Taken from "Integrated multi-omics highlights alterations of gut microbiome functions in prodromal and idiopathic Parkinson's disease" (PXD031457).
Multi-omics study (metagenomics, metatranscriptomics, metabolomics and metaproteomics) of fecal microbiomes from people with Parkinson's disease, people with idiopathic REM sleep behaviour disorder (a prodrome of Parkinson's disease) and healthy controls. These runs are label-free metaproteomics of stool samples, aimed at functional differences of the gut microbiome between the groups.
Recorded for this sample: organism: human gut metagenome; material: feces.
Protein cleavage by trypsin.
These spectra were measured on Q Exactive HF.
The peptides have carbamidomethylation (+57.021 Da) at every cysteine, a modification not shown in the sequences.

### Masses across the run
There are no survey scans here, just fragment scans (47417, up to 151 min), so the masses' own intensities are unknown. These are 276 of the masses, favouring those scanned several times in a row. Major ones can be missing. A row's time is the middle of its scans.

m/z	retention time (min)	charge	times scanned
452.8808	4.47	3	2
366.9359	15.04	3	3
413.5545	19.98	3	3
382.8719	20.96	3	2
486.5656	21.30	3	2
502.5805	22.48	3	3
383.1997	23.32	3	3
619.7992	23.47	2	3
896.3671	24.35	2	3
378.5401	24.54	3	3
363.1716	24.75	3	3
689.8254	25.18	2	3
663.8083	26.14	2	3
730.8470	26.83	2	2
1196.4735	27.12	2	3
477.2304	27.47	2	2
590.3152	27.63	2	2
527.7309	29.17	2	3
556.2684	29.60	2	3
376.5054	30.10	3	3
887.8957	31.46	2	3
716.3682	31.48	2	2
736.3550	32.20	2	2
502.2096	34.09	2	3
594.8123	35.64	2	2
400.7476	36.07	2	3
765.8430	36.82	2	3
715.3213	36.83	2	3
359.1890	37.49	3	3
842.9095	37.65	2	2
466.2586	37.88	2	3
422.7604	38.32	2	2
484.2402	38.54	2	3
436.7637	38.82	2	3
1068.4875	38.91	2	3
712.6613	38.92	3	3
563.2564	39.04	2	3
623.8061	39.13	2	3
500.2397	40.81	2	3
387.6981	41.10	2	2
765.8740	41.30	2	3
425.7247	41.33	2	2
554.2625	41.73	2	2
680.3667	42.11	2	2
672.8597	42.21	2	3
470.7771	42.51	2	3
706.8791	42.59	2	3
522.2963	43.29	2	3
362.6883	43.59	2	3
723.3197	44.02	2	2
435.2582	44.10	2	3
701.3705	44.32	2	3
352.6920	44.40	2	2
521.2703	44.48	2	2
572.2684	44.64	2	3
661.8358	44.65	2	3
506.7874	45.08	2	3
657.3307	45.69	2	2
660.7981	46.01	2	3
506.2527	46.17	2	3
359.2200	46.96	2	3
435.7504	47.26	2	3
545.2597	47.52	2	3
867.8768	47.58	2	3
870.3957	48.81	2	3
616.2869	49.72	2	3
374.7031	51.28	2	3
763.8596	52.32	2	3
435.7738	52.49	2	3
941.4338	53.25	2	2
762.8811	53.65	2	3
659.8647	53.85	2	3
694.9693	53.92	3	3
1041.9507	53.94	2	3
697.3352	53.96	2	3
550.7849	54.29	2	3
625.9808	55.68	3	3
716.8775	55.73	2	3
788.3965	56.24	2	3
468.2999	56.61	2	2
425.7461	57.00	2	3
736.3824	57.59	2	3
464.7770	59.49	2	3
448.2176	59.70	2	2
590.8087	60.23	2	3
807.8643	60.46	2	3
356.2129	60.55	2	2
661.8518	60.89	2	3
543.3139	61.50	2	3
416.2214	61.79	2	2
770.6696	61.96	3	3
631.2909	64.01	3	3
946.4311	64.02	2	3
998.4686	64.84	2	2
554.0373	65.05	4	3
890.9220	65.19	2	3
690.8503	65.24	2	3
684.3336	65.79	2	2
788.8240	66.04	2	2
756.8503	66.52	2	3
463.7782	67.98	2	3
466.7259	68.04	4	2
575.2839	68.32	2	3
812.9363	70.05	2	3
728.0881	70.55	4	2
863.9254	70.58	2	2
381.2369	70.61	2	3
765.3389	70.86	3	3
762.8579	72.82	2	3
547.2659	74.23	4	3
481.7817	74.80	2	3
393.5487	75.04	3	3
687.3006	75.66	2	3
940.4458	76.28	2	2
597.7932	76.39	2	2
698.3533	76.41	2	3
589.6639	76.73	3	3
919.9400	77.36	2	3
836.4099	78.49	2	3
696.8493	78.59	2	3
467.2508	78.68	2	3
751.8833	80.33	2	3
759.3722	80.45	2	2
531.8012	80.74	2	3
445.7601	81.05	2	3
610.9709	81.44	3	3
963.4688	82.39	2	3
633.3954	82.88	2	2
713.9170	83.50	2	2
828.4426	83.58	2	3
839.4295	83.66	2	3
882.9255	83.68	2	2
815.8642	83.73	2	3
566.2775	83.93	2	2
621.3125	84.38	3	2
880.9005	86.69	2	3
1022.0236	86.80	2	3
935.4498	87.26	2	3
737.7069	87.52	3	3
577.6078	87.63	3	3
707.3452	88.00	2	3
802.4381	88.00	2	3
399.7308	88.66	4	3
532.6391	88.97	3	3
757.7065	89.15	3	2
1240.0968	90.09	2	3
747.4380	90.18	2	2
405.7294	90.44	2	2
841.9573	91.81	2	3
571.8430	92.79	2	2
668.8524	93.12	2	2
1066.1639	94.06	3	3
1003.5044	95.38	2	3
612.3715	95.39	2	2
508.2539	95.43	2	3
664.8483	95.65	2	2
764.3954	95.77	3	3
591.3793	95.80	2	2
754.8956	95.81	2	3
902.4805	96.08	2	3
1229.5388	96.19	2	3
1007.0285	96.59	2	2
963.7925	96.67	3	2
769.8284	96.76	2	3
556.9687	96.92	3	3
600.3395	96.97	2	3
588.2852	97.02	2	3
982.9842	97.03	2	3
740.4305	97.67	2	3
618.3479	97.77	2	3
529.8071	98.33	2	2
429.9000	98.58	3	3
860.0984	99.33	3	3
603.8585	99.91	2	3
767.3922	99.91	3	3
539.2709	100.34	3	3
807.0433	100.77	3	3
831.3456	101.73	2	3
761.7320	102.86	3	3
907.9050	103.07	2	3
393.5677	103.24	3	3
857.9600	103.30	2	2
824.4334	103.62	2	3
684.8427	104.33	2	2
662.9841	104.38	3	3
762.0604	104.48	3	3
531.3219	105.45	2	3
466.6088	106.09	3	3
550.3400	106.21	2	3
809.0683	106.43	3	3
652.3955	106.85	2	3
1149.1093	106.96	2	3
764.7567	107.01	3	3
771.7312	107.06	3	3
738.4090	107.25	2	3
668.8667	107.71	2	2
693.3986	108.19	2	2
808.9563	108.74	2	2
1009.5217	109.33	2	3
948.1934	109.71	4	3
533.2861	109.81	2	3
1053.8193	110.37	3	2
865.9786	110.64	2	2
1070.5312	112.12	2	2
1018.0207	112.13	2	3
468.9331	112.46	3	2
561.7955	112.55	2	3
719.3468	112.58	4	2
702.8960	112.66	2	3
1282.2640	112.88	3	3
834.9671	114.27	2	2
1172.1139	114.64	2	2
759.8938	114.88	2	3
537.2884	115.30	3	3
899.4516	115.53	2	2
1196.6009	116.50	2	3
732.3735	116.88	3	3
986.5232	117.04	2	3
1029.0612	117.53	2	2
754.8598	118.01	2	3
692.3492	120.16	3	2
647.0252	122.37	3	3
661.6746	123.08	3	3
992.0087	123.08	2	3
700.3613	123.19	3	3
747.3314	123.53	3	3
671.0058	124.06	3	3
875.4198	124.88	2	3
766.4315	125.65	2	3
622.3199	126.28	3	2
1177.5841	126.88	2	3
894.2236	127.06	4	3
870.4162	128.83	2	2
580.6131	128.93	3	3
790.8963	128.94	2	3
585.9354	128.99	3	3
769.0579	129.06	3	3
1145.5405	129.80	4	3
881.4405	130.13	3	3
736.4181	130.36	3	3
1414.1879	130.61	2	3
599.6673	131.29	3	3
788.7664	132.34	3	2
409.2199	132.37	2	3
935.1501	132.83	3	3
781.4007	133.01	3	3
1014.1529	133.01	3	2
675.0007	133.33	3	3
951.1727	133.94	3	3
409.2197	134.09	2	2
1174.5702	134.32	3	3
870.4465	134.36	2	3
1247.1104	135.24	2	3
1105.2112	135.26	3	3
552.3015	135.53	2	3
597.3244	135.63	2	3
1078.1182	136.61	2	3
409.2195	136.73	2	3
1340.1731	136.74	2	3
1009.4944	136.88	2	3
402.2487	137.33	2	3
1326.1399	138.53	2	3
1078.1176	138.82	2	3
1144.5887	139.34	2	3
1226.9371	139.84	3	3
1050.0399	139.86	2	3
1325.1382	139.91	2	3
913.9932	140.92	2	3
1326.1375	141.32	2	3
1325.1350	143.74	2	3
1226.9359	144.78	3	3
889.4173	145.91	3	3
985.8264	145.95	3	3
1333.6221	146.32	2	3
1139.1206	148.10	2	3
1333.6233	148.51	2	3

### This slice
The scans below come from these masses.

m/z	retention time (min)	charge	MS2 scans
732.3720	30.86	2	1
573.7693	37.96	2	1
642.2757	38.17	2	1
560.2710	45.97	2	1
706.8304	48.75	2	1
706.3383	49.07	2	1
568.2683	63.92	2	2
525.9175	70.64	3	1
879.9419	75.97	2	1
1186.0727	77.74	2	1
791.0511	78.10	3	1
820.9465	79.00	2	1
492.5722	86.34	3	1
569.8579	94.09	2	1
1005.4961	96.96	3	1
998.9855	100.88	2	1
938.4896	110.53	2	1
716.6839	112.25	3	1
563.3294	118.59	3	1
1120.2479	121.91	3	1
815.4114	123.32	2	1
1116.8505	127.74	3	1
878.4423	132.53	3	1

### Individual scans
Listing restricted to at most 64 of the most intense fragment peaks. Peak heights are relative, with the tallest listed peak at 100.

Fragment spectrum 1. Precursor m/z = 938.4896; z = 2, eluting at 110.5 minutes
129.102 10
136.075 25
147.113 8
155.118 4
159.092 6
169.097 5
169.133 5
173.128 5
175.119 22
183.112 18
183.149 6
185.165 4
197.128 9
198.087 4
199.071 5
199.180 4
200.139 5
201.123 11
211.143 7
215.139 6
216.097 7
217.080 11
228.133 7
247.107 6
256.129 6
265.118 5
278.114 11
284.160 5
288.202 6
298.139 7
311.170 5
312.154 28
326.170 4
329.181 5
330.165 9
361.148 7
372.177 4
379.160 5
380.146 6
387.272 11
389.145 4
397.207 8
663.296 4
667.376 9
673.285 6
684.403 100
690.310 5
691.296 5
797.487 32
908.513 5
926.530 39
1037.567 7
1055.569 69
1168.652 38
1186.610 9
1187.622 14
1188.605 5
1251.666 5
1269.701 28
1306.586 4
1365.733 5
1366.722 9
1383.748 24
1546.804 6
Plausible peptides:
#1 LSEYNTLEEIPAEVLR, probability 99%
Assigned peaks: 684.40 y6 | 1055.57 y9 | 926.53 y8 | 1168.65 y10 | 797.49 y7 | 312.15 b3-H2O | 1269.70 y11 | 136.08 immonium Y | 1383.75 y12 | 175.12 y1 | 183.11 b2-H2O | 278.11 YN internal | 387.27 y3 | 201.12 b2 | 217.08 SE internal | 667.38 y6-NH3 | 330.17 b3 | 197.13 TL-H2O internal | 1366.72 y12-NH3 | 397.21 PAEV internal | 211.14 IP internal | 216.10 NT internal | 361.15 YNT-H2O internal | 1037.57 y9-H2O | 298.14 PAE internal | 288.20 y2 | 215.14 TL internal | 380.15 SEY internal | 183.15 IP-CO internal | 1546.80 y13 | 173.13 a2 | 169.10 PA internal | 199.07 SE-H2O internal | 379.16 YNT internal | 311.17 NTL-H2O internal | 908.51 y8-H2O | 1365.73 y12-H2O | 691.30 b6-NH3 | 329.18 NTL internal | 690.31 b6-H2O | 198.09 NT-H2O internal | 372.18 LEE internal

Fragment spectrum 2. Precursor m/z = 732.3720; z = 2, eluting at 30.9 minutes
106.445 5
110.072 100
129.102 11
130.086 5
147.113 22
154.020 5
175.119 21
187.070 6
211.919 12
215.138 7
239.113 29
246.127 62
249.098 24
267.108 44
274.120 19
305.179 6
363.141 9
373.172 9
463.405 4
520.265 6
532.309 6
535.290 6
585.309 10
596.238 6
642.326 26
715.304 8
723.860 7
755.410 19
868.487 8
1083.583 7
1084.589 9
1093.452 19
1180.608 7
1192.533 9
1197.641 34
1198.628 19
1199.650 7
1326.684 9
Plausible peptides:
#1 HENNTLLGHTATR, probability 99%
Assigned peaks: 110.07 immonium H | 267.11 b2 | 1197.64 y11 | 239.11 a2 | 642.33 y6 | 249.10 b2-H2O | 175.12 y1 | 755.41 y7 | 585.31 y5 | 1326.68 y12 | 1084.59 y10 isotope | 363.14 b3-H2O | 868.49 y8 | 215.14 TL internal | 723.86 precursor-NH3 2+ | 1083.58 y10 | 1180.61 y11-NH3 | 596.24 b5

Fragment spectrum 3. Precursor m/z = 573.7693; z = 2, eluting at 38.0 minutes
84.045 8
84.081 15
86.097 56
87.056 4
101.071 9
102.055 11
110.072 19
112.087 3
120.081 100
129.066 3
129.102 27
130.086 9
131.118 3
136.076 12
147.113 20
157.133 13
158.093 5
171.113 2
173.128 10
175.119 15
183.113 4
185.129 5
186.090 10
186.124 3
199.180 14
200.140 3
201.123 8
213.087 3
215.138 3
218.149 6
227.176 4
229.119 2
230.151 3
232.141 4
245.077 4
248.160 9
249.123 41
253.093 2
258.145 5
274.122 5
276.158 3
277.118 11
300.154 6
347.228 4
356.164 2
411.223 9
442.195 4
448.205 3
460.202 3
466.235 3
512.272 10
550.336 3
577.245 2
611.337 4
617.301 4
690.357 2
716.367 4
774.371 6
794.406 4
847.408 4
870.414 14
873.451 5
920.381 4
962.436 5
Plausible peptides:
#1 FEGSDVTYTK, probability 99%
Assigned peaks: 120.08 immonium F | 249.12 a2 | 129.10 y1-H2O | 147.11 y1 | 84.08 immonium K-NH3 | 870.41 y8 | 136.08 immonium Y | 277.12 b2 | 102.06 immonium E | 512.27 y4 | 173.13 VT-CO internal | 411.22 y3 | 248.16 y2 | 130.09 y1-NH3 | 84.05 immonium E-H2O | 201.12 VT internal | 611.34 y5 | 183.11 VT-H2O internal | 230.15 y2-H2O

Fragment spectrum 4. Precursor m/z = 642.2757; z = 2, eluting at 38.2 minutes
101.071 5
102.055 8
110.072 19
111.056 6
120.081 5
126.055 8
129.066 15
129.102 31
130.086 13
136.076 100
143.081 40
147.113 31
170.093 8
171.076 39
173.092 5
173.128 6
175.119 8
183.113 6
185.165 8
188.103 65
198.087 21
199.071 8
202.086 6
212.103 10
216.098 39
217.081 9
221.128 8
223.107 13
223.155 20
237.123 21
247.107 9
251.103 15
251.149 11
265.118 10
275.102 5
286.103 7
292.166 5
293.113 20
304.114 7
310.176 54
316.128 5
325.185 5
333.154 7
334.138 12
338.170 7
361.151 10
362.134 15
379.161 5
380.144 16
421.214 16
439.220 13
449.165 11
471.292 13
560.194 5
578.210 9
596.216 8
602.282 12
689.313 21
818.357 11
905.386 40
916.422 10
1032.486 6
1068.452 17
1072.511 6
Plausible peptides:
#1 NTYSESYEYK, probability 99%
Assigned peaks: 136.08 immonium Y | 188.10 a2 | 310.18 y2 | 905.39 y7 | 216.10 b2 | 147.11 y1 | 129.10 y1-H2O | 198.09 b2-H2O | 237.12 TY-CO internal | 689.31 y5 | 293.11 YE internal | 1068.45 y8 | 380.14 YSE internal | 362.13 b3-NH3 | 251.10 YS internal | 223.11 YS-CO internal | 130.09 y1-NH3 | 439.22 y3 | 602.28 y4 | 818.36 y6 | 449.17 b4-NH3 | 265.12 TY internal | 361.15 b3-H2O | 247.11 TY-H2O internal | 217.08 SE internal | 578.21 b5-NH3 | 102.06 immonium E | 199.07 b2-NH3 | 304.11 SES internal | 286.10 SES-H2O internal | 292.17 y2-H2O | 379.16 b3 | 275.10 YE-H2O internal

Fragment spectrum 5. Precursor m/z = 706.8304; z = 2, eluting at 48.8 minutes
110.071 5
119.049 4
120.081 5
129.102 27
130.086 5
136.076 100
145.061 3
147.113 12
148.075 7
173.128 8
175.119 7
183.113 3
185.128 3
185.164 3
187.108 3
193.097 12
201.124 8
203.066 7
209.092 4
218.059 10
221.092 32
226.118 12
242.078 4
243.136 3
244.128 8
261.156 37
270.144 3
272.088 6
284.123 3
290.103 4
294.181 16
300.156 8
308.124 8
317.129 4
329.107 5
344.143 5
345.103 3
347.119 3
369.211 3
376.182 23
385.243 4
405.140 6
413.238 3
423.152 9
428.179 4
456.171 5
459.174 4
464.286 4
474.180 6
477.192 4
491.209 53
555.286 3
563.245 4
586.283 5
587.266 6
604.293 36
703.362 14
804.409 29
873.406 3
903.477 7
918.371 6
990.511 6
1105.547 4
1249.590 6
Plausible peptides:
#1 YGSDSVTVLN[+0.9840]DNK, probability 98%
Assigned peaks: 136.08 immonium Y | 491.21 y4 | 261.16 y2 | 604.29 y5 | 221.09 b2 | 804.41 y7 | 129.10 y1-H2O | 376.18 y3 | 703.36 y6 | 193.10 a2 | 147.11 y1 | 423.15 b4 | 201.12 VT internal | 244.13 y2-NH3 | 308.12 b3 | 173.13 VT-CO internal | 203.07 SD internal | 903.48 y8 | 474.18 y4-NH3 | 990.51 y9 | 587.27 y5-NH3 | 1249.59 y12 | 405.14 b4-H2O | 586.28 y5-H2O | 130.09 y1-NH3 | 344.14 LN[+0.9840]D internal | 187.11 SV internal | 183.11 VT-H2O internal | 345.10 N[+0.9840]DN internal | 145.06 GS internal | 347.12 GSDS internal

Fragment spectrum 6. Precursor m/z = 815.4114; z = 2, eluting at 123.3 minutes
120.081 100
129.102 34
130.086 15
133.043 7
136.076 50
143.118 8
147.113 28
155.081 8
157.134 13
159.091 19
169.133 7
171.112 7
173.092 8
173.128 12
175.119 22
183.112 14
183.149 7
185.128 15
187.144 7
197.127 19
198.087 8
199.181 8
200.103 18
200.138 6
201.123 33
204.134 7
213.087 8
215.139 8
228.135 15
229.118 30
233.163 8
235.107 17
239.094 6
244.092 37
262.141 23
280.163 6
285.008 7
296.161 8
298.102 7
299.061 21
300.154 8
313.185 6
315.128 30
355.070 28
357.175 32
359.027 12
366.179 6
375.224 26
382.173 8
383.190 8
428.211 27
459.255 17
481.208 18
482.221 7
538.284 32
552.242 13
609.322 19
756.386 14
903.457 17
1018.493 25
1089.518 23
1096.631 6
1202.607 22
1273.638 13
Plausible peptides:
#1 LDQALADFFAYLDK, probability 99%
Assigned peaks: 120.08 immonium F | 136.08 immonium Y | 244.09 DQ internal | 129.10 y1-H2O | 201.12 a2 | 538.28 y4 | 357.18 b3 | 229.12 b2 | 315.13 DQA internal | 147.11 y1 | 428.21 b4 | 375.22 y3 | 1018.49 y8 | 262.14 y2 | 1089.52 y9 | 1202.61 y10 | 609.32 y5 | 481.21 ADFF internal | 200.10 QA internal | 235.11 AY internal | 903.46 y7 | 185.13 AL internal | 130.09 y1-NH3 | 756.39 y6 | 1273.64 y11 | 157.13 AL-CO internal | 300.15 LAD internal | 382.17 FAY internal | 313.19 QAL internal | 366.18 FFA internal

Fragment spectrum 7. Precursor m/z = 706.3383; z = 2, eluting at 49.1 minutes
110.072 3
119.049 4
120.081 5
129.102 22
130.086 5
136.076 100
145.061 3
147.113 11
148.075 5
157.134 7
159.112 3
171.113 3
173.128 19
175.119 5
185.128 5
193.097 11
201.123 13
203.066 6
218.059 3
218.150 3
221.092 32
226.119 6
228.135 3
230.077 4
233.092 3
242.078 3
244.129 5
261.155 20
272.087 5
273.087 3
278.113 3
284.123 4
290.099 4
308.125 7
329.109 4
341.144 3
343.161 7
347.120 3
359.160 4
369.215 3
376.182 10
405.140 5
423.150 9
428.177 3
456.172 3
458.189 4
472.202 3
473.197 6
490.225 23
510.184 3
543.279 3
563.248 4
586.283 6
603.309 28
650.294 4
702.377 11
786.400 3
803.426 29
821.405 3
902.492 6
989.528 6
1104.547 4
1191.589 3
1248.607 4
Relative to scan 5, the neutral mass is about 0.98 Da lighter. The peaks in common include that scan's b2, b3, b4, y1, y2 and y3. Shifted by that mass: that scan's y4 to 490.23, y5 to 603.31, y6 to 702.38, y7 to 803.43, y8 to 902.49.
Plausible peptides:
#1 YGSDSVTVLNDNK, probability 99%
Assigned peaks: 136.08 immonium Y | 221.09 b2 | 803.43 y7 | 603.31 y5 | 490.23 y4 | 129.10 y1-H2O | 261.16 y2 | 173.13 VT-CO internal | 201.12 VT internal | 193.10 a2 | 702.38 y6 | 147.11 y1 | 376.18 y3 | 423.15 b4 | 308.13 b3 | 343.16 LND internal | 989.53 y9 | 902.49 y8 | 473.20 y4-NH3 | 586.28 y5-NH3 | 203.07 SD internal | 130.09 y1-NH3 | 272.09 SDS-H2O internal | 244.13 y2-NH3 | 405.14 b4-H2O | 290.10 SDS internal | 230.08 ND internal | 359.16 y3-NH3 | 1248.61 y12 | 1104.55 y10 | 786.40 y7-NH3 | 228.14 LN internal | 1191.59 y11 | 347.12 GSDS internal | 145.06 GS internal | 510.18 b5

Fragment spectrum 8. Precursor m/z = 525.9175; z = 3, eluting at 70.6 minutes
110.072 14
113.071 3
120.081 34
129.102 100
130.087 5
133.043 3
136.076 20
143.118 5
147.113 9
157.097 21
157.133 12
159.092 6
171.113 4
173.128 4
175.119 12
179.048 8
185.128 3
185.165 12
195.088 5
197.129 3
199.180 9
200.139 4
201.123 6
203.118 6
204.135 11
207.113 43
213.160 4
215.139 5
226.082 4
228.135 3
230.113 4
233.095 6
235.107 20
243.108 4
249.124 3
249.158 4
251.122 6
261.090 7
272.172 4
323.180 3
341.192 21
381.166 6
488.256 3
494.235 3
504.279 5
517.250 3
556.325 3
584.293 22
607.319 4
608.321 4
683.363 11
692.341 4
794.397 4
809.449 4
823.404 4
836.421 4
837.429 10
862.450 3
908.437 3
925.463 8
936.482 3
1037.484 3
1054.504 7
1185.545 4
Plausible peptides:
#1 GVSFMENQVGWHGK, probability 99%
Assigned peaks: 129.10 a2 | 207.11 SF-CO internal | 120.08 immonium F | 584.29 y5 | 341.19 y3 | 157.10 b2 | 235.11 SF internal | 110.07 immonium H | 204.14 y2 | 683.36 y6 | 147.11 y1 | 925.46 y8 | 1054.50 y9 | 261.09 ME internal | 381.17 GWH internal | 233.10 ME-CO internal | 159.09 immonium W | 130.09 y1-NH3 | 195.09 HG internal | 794.40 y7-NH3 | 243.11 NQ internal | 1185.55 y10 | 200.14 QV-CO internal | 323.18 y3-H2O | 1037.48 y9-NH3 | 228.14 QV internal | 908.44 y8-NH3

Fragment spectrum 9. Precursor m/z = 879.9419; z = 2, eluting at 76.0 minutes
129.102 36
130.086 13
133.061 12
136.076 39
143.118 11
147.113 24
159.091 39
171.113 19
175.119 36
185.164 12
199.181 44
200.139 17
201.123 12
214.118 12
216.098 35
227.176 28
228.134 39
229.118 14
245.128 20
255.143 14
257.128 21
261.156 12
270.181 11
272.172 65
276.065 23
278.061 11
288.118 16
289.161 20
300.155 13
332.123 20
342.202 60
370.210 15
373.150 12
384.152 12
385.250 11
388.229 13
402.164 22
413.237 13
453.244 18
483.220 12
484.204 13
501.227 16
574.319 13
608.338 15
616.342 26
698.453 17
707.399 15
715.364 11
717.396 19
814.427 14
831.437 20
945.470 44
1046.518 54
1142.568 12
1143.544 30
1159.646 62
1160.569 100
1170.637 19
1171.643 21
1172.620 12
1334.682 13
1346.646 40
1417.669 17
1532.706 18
Plausible peptides:
#1 LLDAWNTNNTGSSIPR, probability 99%
Assigned peaks: 1160.57 y11 | 272.17 y2 | 342.20 b3 | 1046.52 y10 | 199.18 a2 | 945.47 y9 | 1346.65 y12 | 159.09 immonium W | 175.12 y1 | 216.10 NT internal | 1143.54 b10 | 227.18 b2 | 616.34 y6 | 831.44 y8 | 717.40 y7 | 1532.71 y14 | 1417.67 y13 | 229.12 LD internal | 255.14 y2-NH3 | 413.24 b4 | 300.16 LDA internal | 201.12 SI internal | 1142.57 y11-H2O | 373.15 DAW internal | 385.25 y3

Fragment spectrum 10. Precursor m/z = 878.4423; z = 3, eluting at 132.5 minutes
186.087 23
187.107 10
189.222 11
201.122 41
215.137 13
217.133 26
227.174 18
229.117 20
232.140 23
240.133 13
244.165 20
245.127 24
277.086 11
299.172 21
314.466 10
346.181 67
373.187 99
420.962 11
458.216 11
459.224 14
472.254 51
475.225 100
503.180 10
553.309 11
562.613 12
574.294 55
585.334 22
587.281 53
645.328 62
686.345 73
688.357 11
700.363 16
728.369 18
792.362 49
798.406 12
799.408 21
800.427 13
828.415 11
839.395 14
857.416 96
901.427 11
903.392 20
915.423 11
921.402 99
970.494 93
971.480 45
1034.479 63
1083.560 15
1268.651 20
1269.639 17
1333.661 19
Plausible peptides: unknown

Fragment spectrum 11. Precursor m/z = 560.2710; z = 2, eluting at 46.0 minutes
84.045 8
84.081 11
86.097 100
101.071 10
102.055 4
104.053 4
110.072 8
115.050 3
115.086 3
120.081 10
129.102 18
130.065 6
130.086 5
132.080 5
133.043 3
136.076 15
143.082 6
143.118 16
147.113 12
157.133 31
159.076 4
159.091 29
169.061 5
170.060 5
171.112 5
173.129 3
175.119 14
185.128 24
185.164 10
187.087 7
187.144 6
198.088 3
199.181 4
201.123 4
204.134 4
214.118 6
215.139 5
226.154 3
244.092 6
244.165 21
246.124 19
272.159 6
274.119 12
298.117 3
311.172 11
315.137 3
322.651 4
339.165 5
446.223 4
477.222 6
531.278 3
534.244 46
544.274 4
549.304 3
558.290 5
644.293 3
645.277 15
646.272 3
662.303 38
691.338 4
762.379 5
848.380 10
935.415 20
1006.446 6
Plausible peptides:
#1 LASWQGGNMR, probability 99%
Assigned peaks: 86.10 immonium L/I | 534.24 y5 | 662.30 y6 | 157.13 a2 | 159.09 immonium W | 185.13 b2 | 244.17 a3 | 935.42 y8 | 246.12 SW-CO internal | 645.28 y6-NH3 | 175.12 y1 | 274.12 SW internal | 848.38 y7 | 101.07 immonium Q | 84.05 immonium Q-NH3 | 272.16 b3 | 1006.45 y9 | 477.22 y4 | 104.05 immonium M | 159.08 AS internal | 115.05 GG internal

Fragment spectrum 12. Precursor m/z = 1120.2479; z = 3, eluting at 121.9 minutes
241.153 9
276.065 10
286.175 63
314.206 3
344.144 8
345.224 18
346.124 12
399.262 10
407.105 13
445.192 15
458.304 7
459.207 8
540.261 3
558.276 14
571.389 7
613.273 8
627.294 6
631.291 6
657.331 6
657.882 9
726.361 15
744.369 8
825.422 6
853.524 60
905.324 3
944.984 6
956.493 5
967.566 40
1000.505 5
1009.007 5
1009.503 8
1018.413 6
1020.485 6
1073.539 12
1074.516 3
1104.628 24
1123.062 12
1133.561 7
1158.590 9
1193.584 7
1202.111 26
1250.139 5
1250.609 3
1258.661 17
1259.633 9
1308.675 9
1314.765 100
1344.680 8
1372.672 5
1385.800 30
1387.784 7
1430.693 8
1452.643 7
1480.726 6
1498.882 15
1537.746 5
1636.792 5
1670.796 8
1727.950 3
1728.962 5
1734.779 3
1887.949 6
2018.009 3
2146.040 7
Plausible peptides:
#1 SVVITDEVISAVEECNDLAPLHNPANLIGIR, probability 99%
Assigned peaks: 1314.77 y12 | 286.18 b3 | 853.52 y8 | 967.57 y9 | 1385.80 y13 | 1202.11 y22 2+ | 1104.63 y10 | 345.22 y3 | 1258.66 y23 2+ | 1498.88 y14 | 445.19 TDEV internal | 726.36 b7-H2O | 1123.06 y20 2+ | 1073.54 y19 2+ | 346.12 TDE internal | 399.26 b4 | 1158.59 y21 2+ | 657.88 y12 2+ | 1009.50 y18 2+ isotope | 344.14 DEV internal | 459.21 ITDE internal | 744.37 b7 | 458.30 y4 | 571.39 y5 | 1193.58 y22-NH3 2+ | 2146.04 y19 | 1480.73 y27 2+ | 825.42 b8-H2O | 1887.95 y17 | 1009.01 y18 2+ | 1000.51 y18-NH3 2+ | 1250.14 y23-NH3 2+ | 1728.96 y16 isotope | 1727.95 y16 | 314.21 VIT internal

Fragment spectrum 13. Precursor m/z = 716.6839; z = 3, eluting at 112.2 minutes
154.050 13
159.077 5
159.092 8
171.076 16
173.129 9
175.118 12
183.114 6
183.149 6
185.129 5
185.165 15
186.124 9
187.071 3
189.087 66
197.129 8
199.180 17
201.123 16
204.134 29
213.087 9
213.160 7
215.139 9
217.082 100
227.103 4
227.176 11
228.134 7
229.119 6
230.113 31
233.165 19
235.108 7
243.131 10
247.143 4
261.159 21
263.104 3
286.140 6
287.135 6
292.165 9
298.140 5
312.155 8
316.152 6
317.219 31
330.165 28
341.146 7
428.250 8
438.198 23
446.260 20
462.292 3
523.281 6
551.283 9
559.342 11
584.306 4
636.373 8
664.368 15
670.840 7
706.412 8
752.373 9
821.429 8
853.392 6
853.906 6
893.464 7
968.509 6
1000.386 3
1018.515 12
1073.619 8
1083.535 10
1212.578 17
Plausible peptides:
#1 SELLSDYKEDFDFIELGK, probability 99%
Assigned peaks: 217.08 b2 | 189.09 a2 | 317.22 y3 | 204.13 y2 | 330.17 b3 | 261.16 FI internal | 446.26 y4 | 233.17 FI-CO internal | 1212.58 y10 | 199.18 LL-CO internal | 201.12 LS internal | 227.18 LL internal | 559.34 y5 | 243.13 EL internal | 1083.54 y9 | 215.14 EL-CO internal | 173.13 LS-CO internal | 752.37 y12 2+ | 292.17 YK internal | 186.12 y2-H2O | 428.25 y4-H2O | 312.16 b3-H2O | 706.41 y6 | 670.84 y11 2+ | 235.11 DF-CO internal | 316.15 LSD internal | 968.51 y8 | 853.39 y14 2+ | 183.11 LS-H2O internal | 298.14 LSD-H2O internal | 263.10 DF internal

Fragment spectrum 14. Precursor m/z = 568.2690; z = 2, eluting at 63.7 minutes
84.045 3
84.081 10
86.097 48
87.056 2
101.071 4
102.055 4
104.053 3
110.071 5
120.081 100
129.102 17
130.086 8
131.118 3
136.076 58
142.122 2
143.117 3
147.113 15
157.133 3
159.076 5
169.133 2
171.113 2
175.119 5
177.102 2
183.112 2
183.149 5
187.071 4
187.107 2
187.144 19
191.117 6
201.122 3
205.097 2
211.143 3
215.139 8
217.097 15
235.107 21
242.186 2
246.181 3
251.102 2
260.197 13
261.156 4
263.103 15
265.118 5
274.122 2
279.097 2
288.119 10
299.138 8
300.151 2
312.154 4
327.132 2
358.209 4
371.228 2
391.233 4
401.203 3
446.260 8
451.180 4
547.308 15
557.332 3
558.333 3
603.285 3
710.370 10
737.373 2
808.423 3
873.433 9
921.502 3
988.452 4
Plausible peptides:
#1 FDYYTGELK, probability 99%
Assigned peaks: 120.08 immonium F | 136.08 immonium Y | 86.10 immonium L/I | 235.11 a2 | 129.10 y1-H2O | 547.31 y5 | 263.10 b2 | 147.11 y1 | 260.20 y2 | 84.08 immonium K-NH3 | 288.12 TGE internal | 710.37 y6 | 873.43 y7 | 446.26 y4 | 130.09 y1-NH3 | 299.14 YY-CO internal | 159.08 TG internal | 265.12 YT internal | 451.18 YTGE internal | 187.07 GE internal | 988.45 y8 | 102.06 immonium E | 84.05 immonium E-H2O | 401.20 TGEL internal | 327.13 YY internal | 251.10 DY-CO internal | 371.23 y3-H2O | 279.10 DY internal | 242.19 y2-H2O

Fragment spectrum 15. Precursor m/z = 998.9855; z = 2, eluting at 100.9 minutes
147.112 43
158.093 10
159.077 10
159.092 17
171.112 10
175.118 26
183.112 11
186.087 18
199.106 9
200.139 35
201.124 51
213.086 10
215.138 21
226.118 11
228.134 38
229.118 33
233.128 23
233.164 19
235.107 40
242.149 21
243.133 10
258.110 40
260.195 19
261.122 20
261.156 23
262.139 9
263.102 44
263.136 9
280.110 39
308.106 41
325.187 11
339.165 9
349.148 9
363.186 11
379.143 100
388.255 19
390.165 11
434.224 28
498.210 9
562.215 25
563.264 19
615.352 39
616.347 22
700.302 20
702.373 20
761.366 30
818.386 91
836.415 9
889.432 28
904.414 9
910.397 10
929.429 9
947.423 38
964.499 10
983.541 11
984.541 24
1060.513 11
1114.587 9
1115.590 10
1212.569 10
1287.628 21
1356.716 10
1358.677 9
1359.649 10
Plausible peptides:
#1 CFAFLAGHESFAAAEGAIK, probability 99%
Assigned peaks: 379.14 b3 | 147.11 y1 | 308.11 b2 | 258.11 AEG internal | 280.11 a2 | 1287.63 y13 | 242.15 LAG internal | 260.20 y2 | 388.26 y4 | 964.50 y10 | 1358.68 y14 | 904.41 b8

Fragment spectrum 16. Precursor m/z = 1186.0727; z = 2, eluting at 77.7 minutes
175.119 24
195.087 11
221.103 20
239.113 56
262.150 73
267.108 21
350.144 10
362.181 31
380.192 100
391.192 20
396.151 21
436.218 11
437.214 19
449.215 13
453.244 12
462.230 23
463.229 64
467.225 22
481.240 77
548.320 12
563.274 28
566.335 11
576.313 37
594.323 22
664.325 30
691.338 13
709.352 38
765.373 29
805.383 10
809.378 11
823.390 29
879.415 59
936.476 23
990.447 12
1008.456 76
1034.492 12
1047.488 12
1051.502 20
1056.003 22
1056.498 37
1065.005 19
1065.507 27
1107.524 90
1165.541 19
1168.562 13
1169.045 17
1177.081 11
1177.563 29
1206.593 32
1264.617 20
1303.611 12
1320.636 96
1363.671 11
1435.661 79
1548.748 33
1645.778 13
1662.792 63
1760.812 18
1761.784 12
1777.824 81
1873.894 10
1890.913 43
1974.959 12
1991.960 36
Plausible peptides:
#1 LEHTIDNLDNVVENTTTAESR, probability 99%
Assigned peaks: 380.19 b3 | 1320.64 y12 | 1107.52 y10 | 1777.82 y16 | 1435.66 y13 | 481.24 b4 | 1008.46 y9 | 262.15 y2 | 463.23 b4-H2O | 1662.79 y15 | 879.42 y8 | 239.11 HT internal | 1890.91 y17 | 709.35 b6 | 1056.50 y19-NH3 2+ | 576.31 b5-H2O | 1991.96 y18 | 1548.75 y14 | 1206.59 y11 | 362.18 b3-H2O | 664.33 y6 | 1177.56 precursor-NH3 2+ | 823.39 b7 | 765.37 y7 | 563.27 y5 | 1065.51 y19 2+ isotope | 175.12 y1 | 936.48 b8 | 462.23 y4 | 594.32 b5 | 467.23 HTID internal | 1056.00 y19-H2O 2+ | 267.11 EH internal | 1264.62 b11 | 391.19 y3 | 1051.50 b9 | 221.10 HT-H2O internal | 1065.01 y19 2+ | 1165.54 b10 | 691.34 b6-H2O | 1303.61 y12-NH3 | 453.24 a4 | 990.45 y9-H2O | 1363.67 b12 | 805.38 b7-H2O

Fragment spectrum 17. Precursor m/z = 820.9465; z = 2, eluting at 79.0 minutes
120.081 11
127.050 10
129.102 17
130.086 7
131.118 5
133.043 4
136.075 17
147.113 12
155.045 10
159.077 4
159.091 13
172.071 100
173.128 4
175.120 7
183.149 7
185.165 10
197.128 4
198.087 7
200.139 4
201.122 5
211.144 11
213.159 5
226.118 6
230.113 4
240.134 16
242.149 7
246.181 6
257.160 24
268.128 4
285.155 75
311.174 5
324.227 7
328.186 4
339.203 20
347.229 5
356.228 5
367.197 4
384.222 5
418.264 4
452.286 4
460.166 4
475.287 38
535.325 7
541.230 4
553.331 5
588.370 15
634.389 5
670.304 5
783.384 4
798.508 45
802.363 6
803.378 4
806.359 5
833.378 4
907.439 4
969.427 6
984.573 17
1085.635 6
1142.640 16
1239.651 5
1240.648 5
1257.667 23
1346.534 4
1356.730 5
Plausible peptides:
#1 GNLVDGTGEPLIGATVK, probability 99%
Assigned peaks: 172.07 b2 | 285.16 b3 | 798.51 y8 | 475.29 y5 | 257.16 a3 | 1257.67 y13 | 129.10 y1-H2O | 984.57 y10 | 1142.64 y12 | 588.37 y6 | 147.11 y1 | 211.14 PL internal | 185.17 LV-CO internal | 155.05 b2-NH3 | 183.15 PL-CO internal | 242.15 IGA internal | 324.23 PLI internal | 130.09 y1-NH3 | 246.18 y2 | 347.23 y3 | 356.23 a4 | 201.12 TV internal | 1356.73 y14 | 384.22 b4 | 213.16 LV internal | 1240.65 y13-NH3 | 1239.65 y13-H2O | 553.33 PLIGAT internal | 230.11 GAT internal | 173.13 TV-CO internal | 452.29 PLIGA internal | 418.26 y4 | 328.19 LVD internal | 268.13 b3-NH3 | 159.08 GT internal | 367.20 b4-NH3

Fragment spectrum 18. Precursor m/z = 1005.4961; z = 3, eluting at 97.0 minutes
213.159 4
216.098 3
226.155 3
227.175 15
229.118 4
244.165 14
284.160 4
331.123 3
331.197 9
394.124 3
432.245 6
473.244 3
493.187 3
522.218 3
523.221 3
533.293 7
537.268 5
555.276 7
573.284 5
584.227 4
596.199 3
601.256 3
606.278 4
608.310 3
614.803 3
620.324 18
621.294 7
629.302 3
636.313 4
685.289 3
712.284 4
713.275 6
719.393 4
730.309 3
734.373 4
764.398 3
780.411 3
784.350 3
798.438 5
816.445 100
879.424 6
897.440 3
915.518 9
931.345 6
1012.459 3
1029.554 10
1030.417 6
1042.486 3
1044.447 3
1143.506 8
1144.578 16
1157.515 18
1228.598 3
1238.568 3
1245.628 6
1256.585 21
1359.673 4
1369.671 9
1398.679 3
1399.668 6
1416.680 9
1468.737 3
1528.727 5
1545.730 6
Plausible peptides:
#1 IIMDYKDYDVLVEGNTDNVPVSTTSPK via the M+1 peak, probability 99%
Assigned peaks: 816.45 y8 | 1256.59 b10 | 1157.52 b9 | 620.32 y6 | 1144.58 y11 | 227.18 b2 | 244.17 y2 | 1029.55 y10 | 1369.67 b11 | 331.20 y3 | 915.52 y9 | 533.29 y5 | 1545.73 y15 | 879.42 b7 | 432.25 y4 | 1245.63 y12 | 1399.67 y14-NH3 | 798.44 y8-H2O | 573.28 PVSTTS internal | 1359.67 y13 | 229.12 VE internal | 213.16 VL internal | 284.16 PVS internal | 719.39 y7 | 216.10 NT internal | 1468.74 b12 | 473.24 b4 | 394.12 DYD internal | 523.22 IMDY internal | 522.22 DYKD internal | 331.12 NTD internal | 764.40 b6 | 1238.57 b10-H2O | 226.16 y2-H2O | 1042.49 b8 | 1398.68 y14-H2O | 1228.60 y12-NH3 | 614.80 y12-NH3 2+

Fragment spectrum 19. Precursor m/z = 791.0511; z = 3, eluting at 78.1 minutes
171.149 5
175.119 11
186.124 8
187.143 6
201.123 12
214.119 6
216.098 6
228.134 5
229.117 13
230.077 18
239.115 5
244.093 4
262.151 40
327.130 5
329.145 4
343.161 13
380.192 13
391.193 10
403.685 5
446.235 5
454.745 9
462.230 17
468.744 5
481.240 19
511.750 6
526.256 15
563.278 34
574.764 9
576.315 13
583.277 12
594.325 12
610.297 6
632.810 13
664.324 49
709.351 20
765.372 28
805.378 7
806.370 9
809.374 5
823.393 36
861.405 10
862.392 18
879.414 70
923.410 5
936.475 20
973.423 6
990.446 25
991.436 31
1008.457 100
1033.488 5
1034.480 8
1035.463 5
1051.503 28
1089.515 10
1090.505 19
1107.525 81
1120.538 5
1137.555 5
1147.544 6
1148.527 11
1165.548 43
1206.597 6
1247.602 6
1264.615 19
Same neutral mass as scan 16, in a different charge state and at about the same time. Shared peaks include scan 16's y4, y5, y6, y7, y8, y9, y10 and y11.
Plausible peptides:
#1 LEHTIDNLDNVVENTTTAESR, probability 99%
Assigned peaks: 1008.46 y9 | 1107.53 y10 | 879.41 y8 | 664.32 y6 | 1165.55 b10 | 262.15 y2 | 823.39 b7 | 563.28 y5 | 991.44 y9-NH3 | 765.37 y7 | 1051.50 b9 | 990.45 y9-H2O | 936.48 b8 | 709.35 b6 | 481.24 b4 | 1264.62 b11 | 1090.51 y10-NH3 | 862.39 y8-NH3 | 230.08 DN internal | 462.23 y4 | 526.26 b9 2+ | 380.19 b3 | 229.12 ID internal | 343.16 IDN internal | 576.32 b5-H2O | 632.81 b11 2+ | 594.33 b5 | 201.12 ID-CO internal | 583.28 b10 2+ | 175.12 y1 | 1148.53 b10-NH3 | 391.19 y3 | 1089.52 y10-H2O | 861.41 y8-H2O | 806.37 b7-NH3 | 574.76 b10-NH3 2+ | 186.12 NV-CO internal | 1034.48 b9-NH3 | 805.38 b7-H2O | 214.12 NV internal | 216.10 NT internal | 1147.54 b10-H2O | 1206.60 y11 | 1033.49 b9-H2O | 1137.56 a10 | 468.74 b8 2+ | 239.12 HT internal | 403.69 b7-NH3 2+ | 228.13 NL internal | 244.09 EN internal | 329.15 DNV internal

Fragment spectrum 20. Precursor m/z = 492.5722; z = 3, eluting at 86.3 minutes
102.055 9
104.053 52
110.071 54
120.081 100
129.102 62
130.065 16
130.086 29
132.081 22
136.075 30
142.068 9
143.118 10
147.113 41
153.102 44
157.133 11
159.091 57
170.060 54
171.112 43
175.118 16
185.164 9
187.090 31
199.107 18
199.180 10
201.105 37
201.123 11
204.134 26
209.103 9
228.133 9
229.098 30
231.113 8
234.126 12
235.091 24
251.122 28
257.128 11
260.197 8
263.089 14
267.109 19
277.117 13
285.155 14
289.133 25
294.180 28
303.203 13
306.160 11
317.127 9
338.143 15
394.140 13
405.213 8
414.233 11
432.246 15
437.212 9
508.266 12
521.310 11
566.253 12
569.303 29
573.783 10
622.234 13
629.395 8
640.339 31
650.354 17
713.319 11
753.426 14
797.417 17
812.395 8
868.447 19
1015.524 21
Plausible peptides:
#1 TPMMFDIAHEVGK, probability 99%
Assigned peaks: 120.08 immonium F | 129.10 y1-H2O | 110.07 immonium H | 104.05 immonium M | 171.11 a2 | 147.11 y1 | 640.34 y6 | 130.09 y1-NH3 | 569.30 y5 | 204.13 y2 | 1015.52 y9 | 868.45 y8 | 199.11 b2 | 338.14 AHE internal | 432.25 y4 | 285.16 y5 2+ | 753.43 y7 | 622.23 PMMFD internal | 303.20 y3 | 394.14 MFD internal | 508.27 y9 2+ | 414.23 y4-H2O | 573.78 y10 2+ | 437.21 DIAH internal | 102.06 immonium E

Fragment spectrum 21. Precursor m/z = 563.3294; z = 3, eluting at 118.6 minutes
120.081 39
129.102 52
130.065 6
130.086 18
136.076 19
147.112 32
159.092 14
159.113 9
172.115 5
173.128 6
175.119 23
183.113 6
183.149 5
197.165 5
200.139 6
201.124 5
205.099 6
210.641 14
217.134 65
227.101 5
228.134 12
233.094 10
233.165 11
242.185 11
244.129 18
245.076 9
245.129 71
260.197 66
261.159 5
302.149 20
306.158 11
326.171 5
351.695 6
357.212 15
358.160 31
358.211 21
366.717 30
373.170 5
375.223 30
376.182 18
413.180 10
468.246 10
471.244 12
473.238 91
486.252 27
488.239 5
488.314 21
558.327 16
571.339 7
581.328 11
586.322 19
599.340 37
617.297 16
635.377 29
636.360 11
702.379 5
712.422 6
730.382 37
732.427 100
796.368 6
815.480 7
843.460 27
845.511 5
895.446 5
Plausible peptides:
#1 MIKDELLIPFIDLK, probability 99%
Assigned peaks: 732.43 y6 | 473.24 PFID internal | 245.13 b2 | 260.20 y2 | 217.13 a2 | 129.10 y1-H2O | 120.08 immonium F | 730.38 b6 | 147.11 y1 | 358.16 DEL internal | 366.72 y6 2+ | 375.22 y3 | 635.38 y5 | 843.46 b7 | 486.25 IKDE internal | 488.31 y4 | 358.21 IPF internal | 586.32 PFIDL internal | 244.13 KD internal | 130.09 y1-NH3 | 617.30 b5 | 357.21 y3-H2O | 471.24 DELL internal | 233.17 FI-CO internal | 242.19 y2-H2O | 245.08 DE internal | 702.38 a6 | 373.17 KDE internal | 845.51 y7 | 261.16 FI internal

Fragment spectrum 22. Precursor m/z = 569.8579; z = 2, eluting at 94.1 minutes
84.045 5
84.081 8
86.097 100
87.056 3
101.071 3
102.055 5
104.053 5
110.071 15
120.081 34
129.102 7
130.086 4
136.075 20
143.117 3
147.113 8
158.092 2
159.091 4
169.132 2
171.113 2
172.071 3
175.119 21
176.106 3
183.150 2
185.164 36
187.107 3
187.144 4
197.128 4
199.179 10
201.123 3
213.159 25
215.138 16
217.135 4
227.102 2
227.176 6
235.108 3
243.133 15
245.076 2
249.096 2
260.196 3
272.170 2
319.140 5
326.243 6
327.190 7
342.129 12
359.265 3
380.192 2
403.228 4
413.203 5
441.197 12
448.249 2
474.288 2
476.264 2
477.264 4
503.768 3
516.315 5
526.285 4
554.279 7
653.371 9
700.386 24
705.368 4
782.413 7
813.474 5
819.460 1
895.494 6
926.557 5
Plausible peptides:
#1 VIIIPEDVLK, probability 95%
Assigned peaks: 86.10 immonium L/I | 185.16 a2 | 213.16 b2 | 700.39 y6 | 342.13 PED internal | 441.20 PEDV internal | 199.18 II-CO internal | 84.08 immonium K-NH3 | 147.11 y1 | 129.10 y1-H2O | 554.28 PEDVL internal | 326.24 b3 | 227.18 II internal | 84.05 immonium E-H2O | 102.06 immonium E | 926.56 y8 | 813.47 y7 | 130.09 y1-NH3 | 260.20 y2 | 359.27 y3 | 227.10 PE internal | 474.29 y4 | 245.08 ED internal

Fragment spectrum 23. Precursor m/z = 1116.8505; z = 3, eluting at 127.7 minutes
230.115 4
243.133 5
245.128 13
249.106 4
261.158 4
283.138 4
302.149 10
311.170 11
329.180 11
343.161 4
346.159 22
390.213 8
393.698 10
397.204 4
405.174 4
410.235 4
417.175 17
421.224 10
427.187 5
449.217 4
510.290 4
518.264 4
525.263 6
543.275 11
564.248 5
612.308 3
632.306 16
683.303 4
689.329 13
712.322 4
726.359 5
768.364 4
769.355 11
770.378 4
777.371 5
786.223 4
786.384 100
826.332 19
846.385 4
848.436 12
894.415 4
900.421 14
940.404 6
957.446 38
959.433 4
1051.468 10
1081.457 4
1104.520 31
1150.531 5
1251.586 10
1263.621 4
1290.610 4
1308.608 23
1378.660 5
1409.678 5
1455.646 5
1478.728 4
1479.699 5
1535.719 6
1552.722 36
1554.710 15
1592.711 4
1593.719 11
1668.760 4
Plausible peptides:
#1 VQTVDVQSNPFGDFFDPFGFFGNPGGGQGGTR, probability 90%
Assigned peaks: 786.38 y9 | 957.45 y11 | 1552.72 y16 | 1104.52 y12 | 1308.61 y14 | 417.18 PFGD internal | 632.31 y7 | 900.42 y10 | 689.33 y8 | 245.13 PF internal | 769.36 y9-NH3 | 311.17 b3-H2O | 543.28 b5 | 329.18 b3 | 1251.59 y13 | 302.15 PFG internal | 393.70 y9 2+ | 390.21 y4 | 525.26 b5-H2O | 1535.72 y16-NH3 | 410.24 b4-H2O | 343.16 DVQ internal | 1290.61 y14-H2O | 518.26 y5 | 449.22 PFGF internal | 768.36 y9-H2O

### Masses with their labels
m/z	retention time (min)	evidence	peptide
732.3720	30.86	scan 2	HENNTLLGHTATR
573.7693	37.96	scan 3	FEGSDVTYTK
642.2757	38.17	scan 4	NTYSESYEYK
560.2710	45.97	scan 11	LASWQGGNMR
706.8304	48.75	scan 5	YGSDSVTVLN[+0.9840]DNK
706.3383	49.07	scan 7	YGSDSVTVLNDNK
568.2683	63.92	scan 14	FDYYTGELK
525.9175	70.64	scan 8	GVSFMENQVGWHGK
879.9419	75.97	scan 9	LLDAWNTNNTGSSIPR
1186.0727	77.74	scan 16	LEHTIDNLDNVVENTTTAESR
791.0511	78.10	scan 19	LEHTIDNLDNVVENTTTAESR
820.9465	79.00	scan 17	GNLVDGTGEPLIGATVK
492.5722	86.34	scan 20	TPMMFDIAHEVGK
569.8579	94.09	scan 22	VIIIPEDVLK
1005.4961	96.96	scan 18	IIMDYKDYDVLVEGNTDNVPVSTTSPK via the M+1 peak
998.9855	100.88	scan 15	CFAFLAGHESFAAAEGAIK
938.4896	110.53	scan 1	LSEYNTLEEIPAEVLR
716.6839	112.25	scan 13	SELLSDYKEDFDFIELGK
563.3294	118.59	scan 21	MIKDELLIPFIDLK
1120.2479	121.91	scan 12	SVVITDEVISAVEECNDLAPLHNPANLIGIR
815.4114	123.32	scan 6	LDQALADFFAYLDK
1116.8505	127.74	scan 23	VQTVDVQSNPFGDFFDPFGFFGNPGGGQGGTR
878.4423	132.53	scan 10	unknown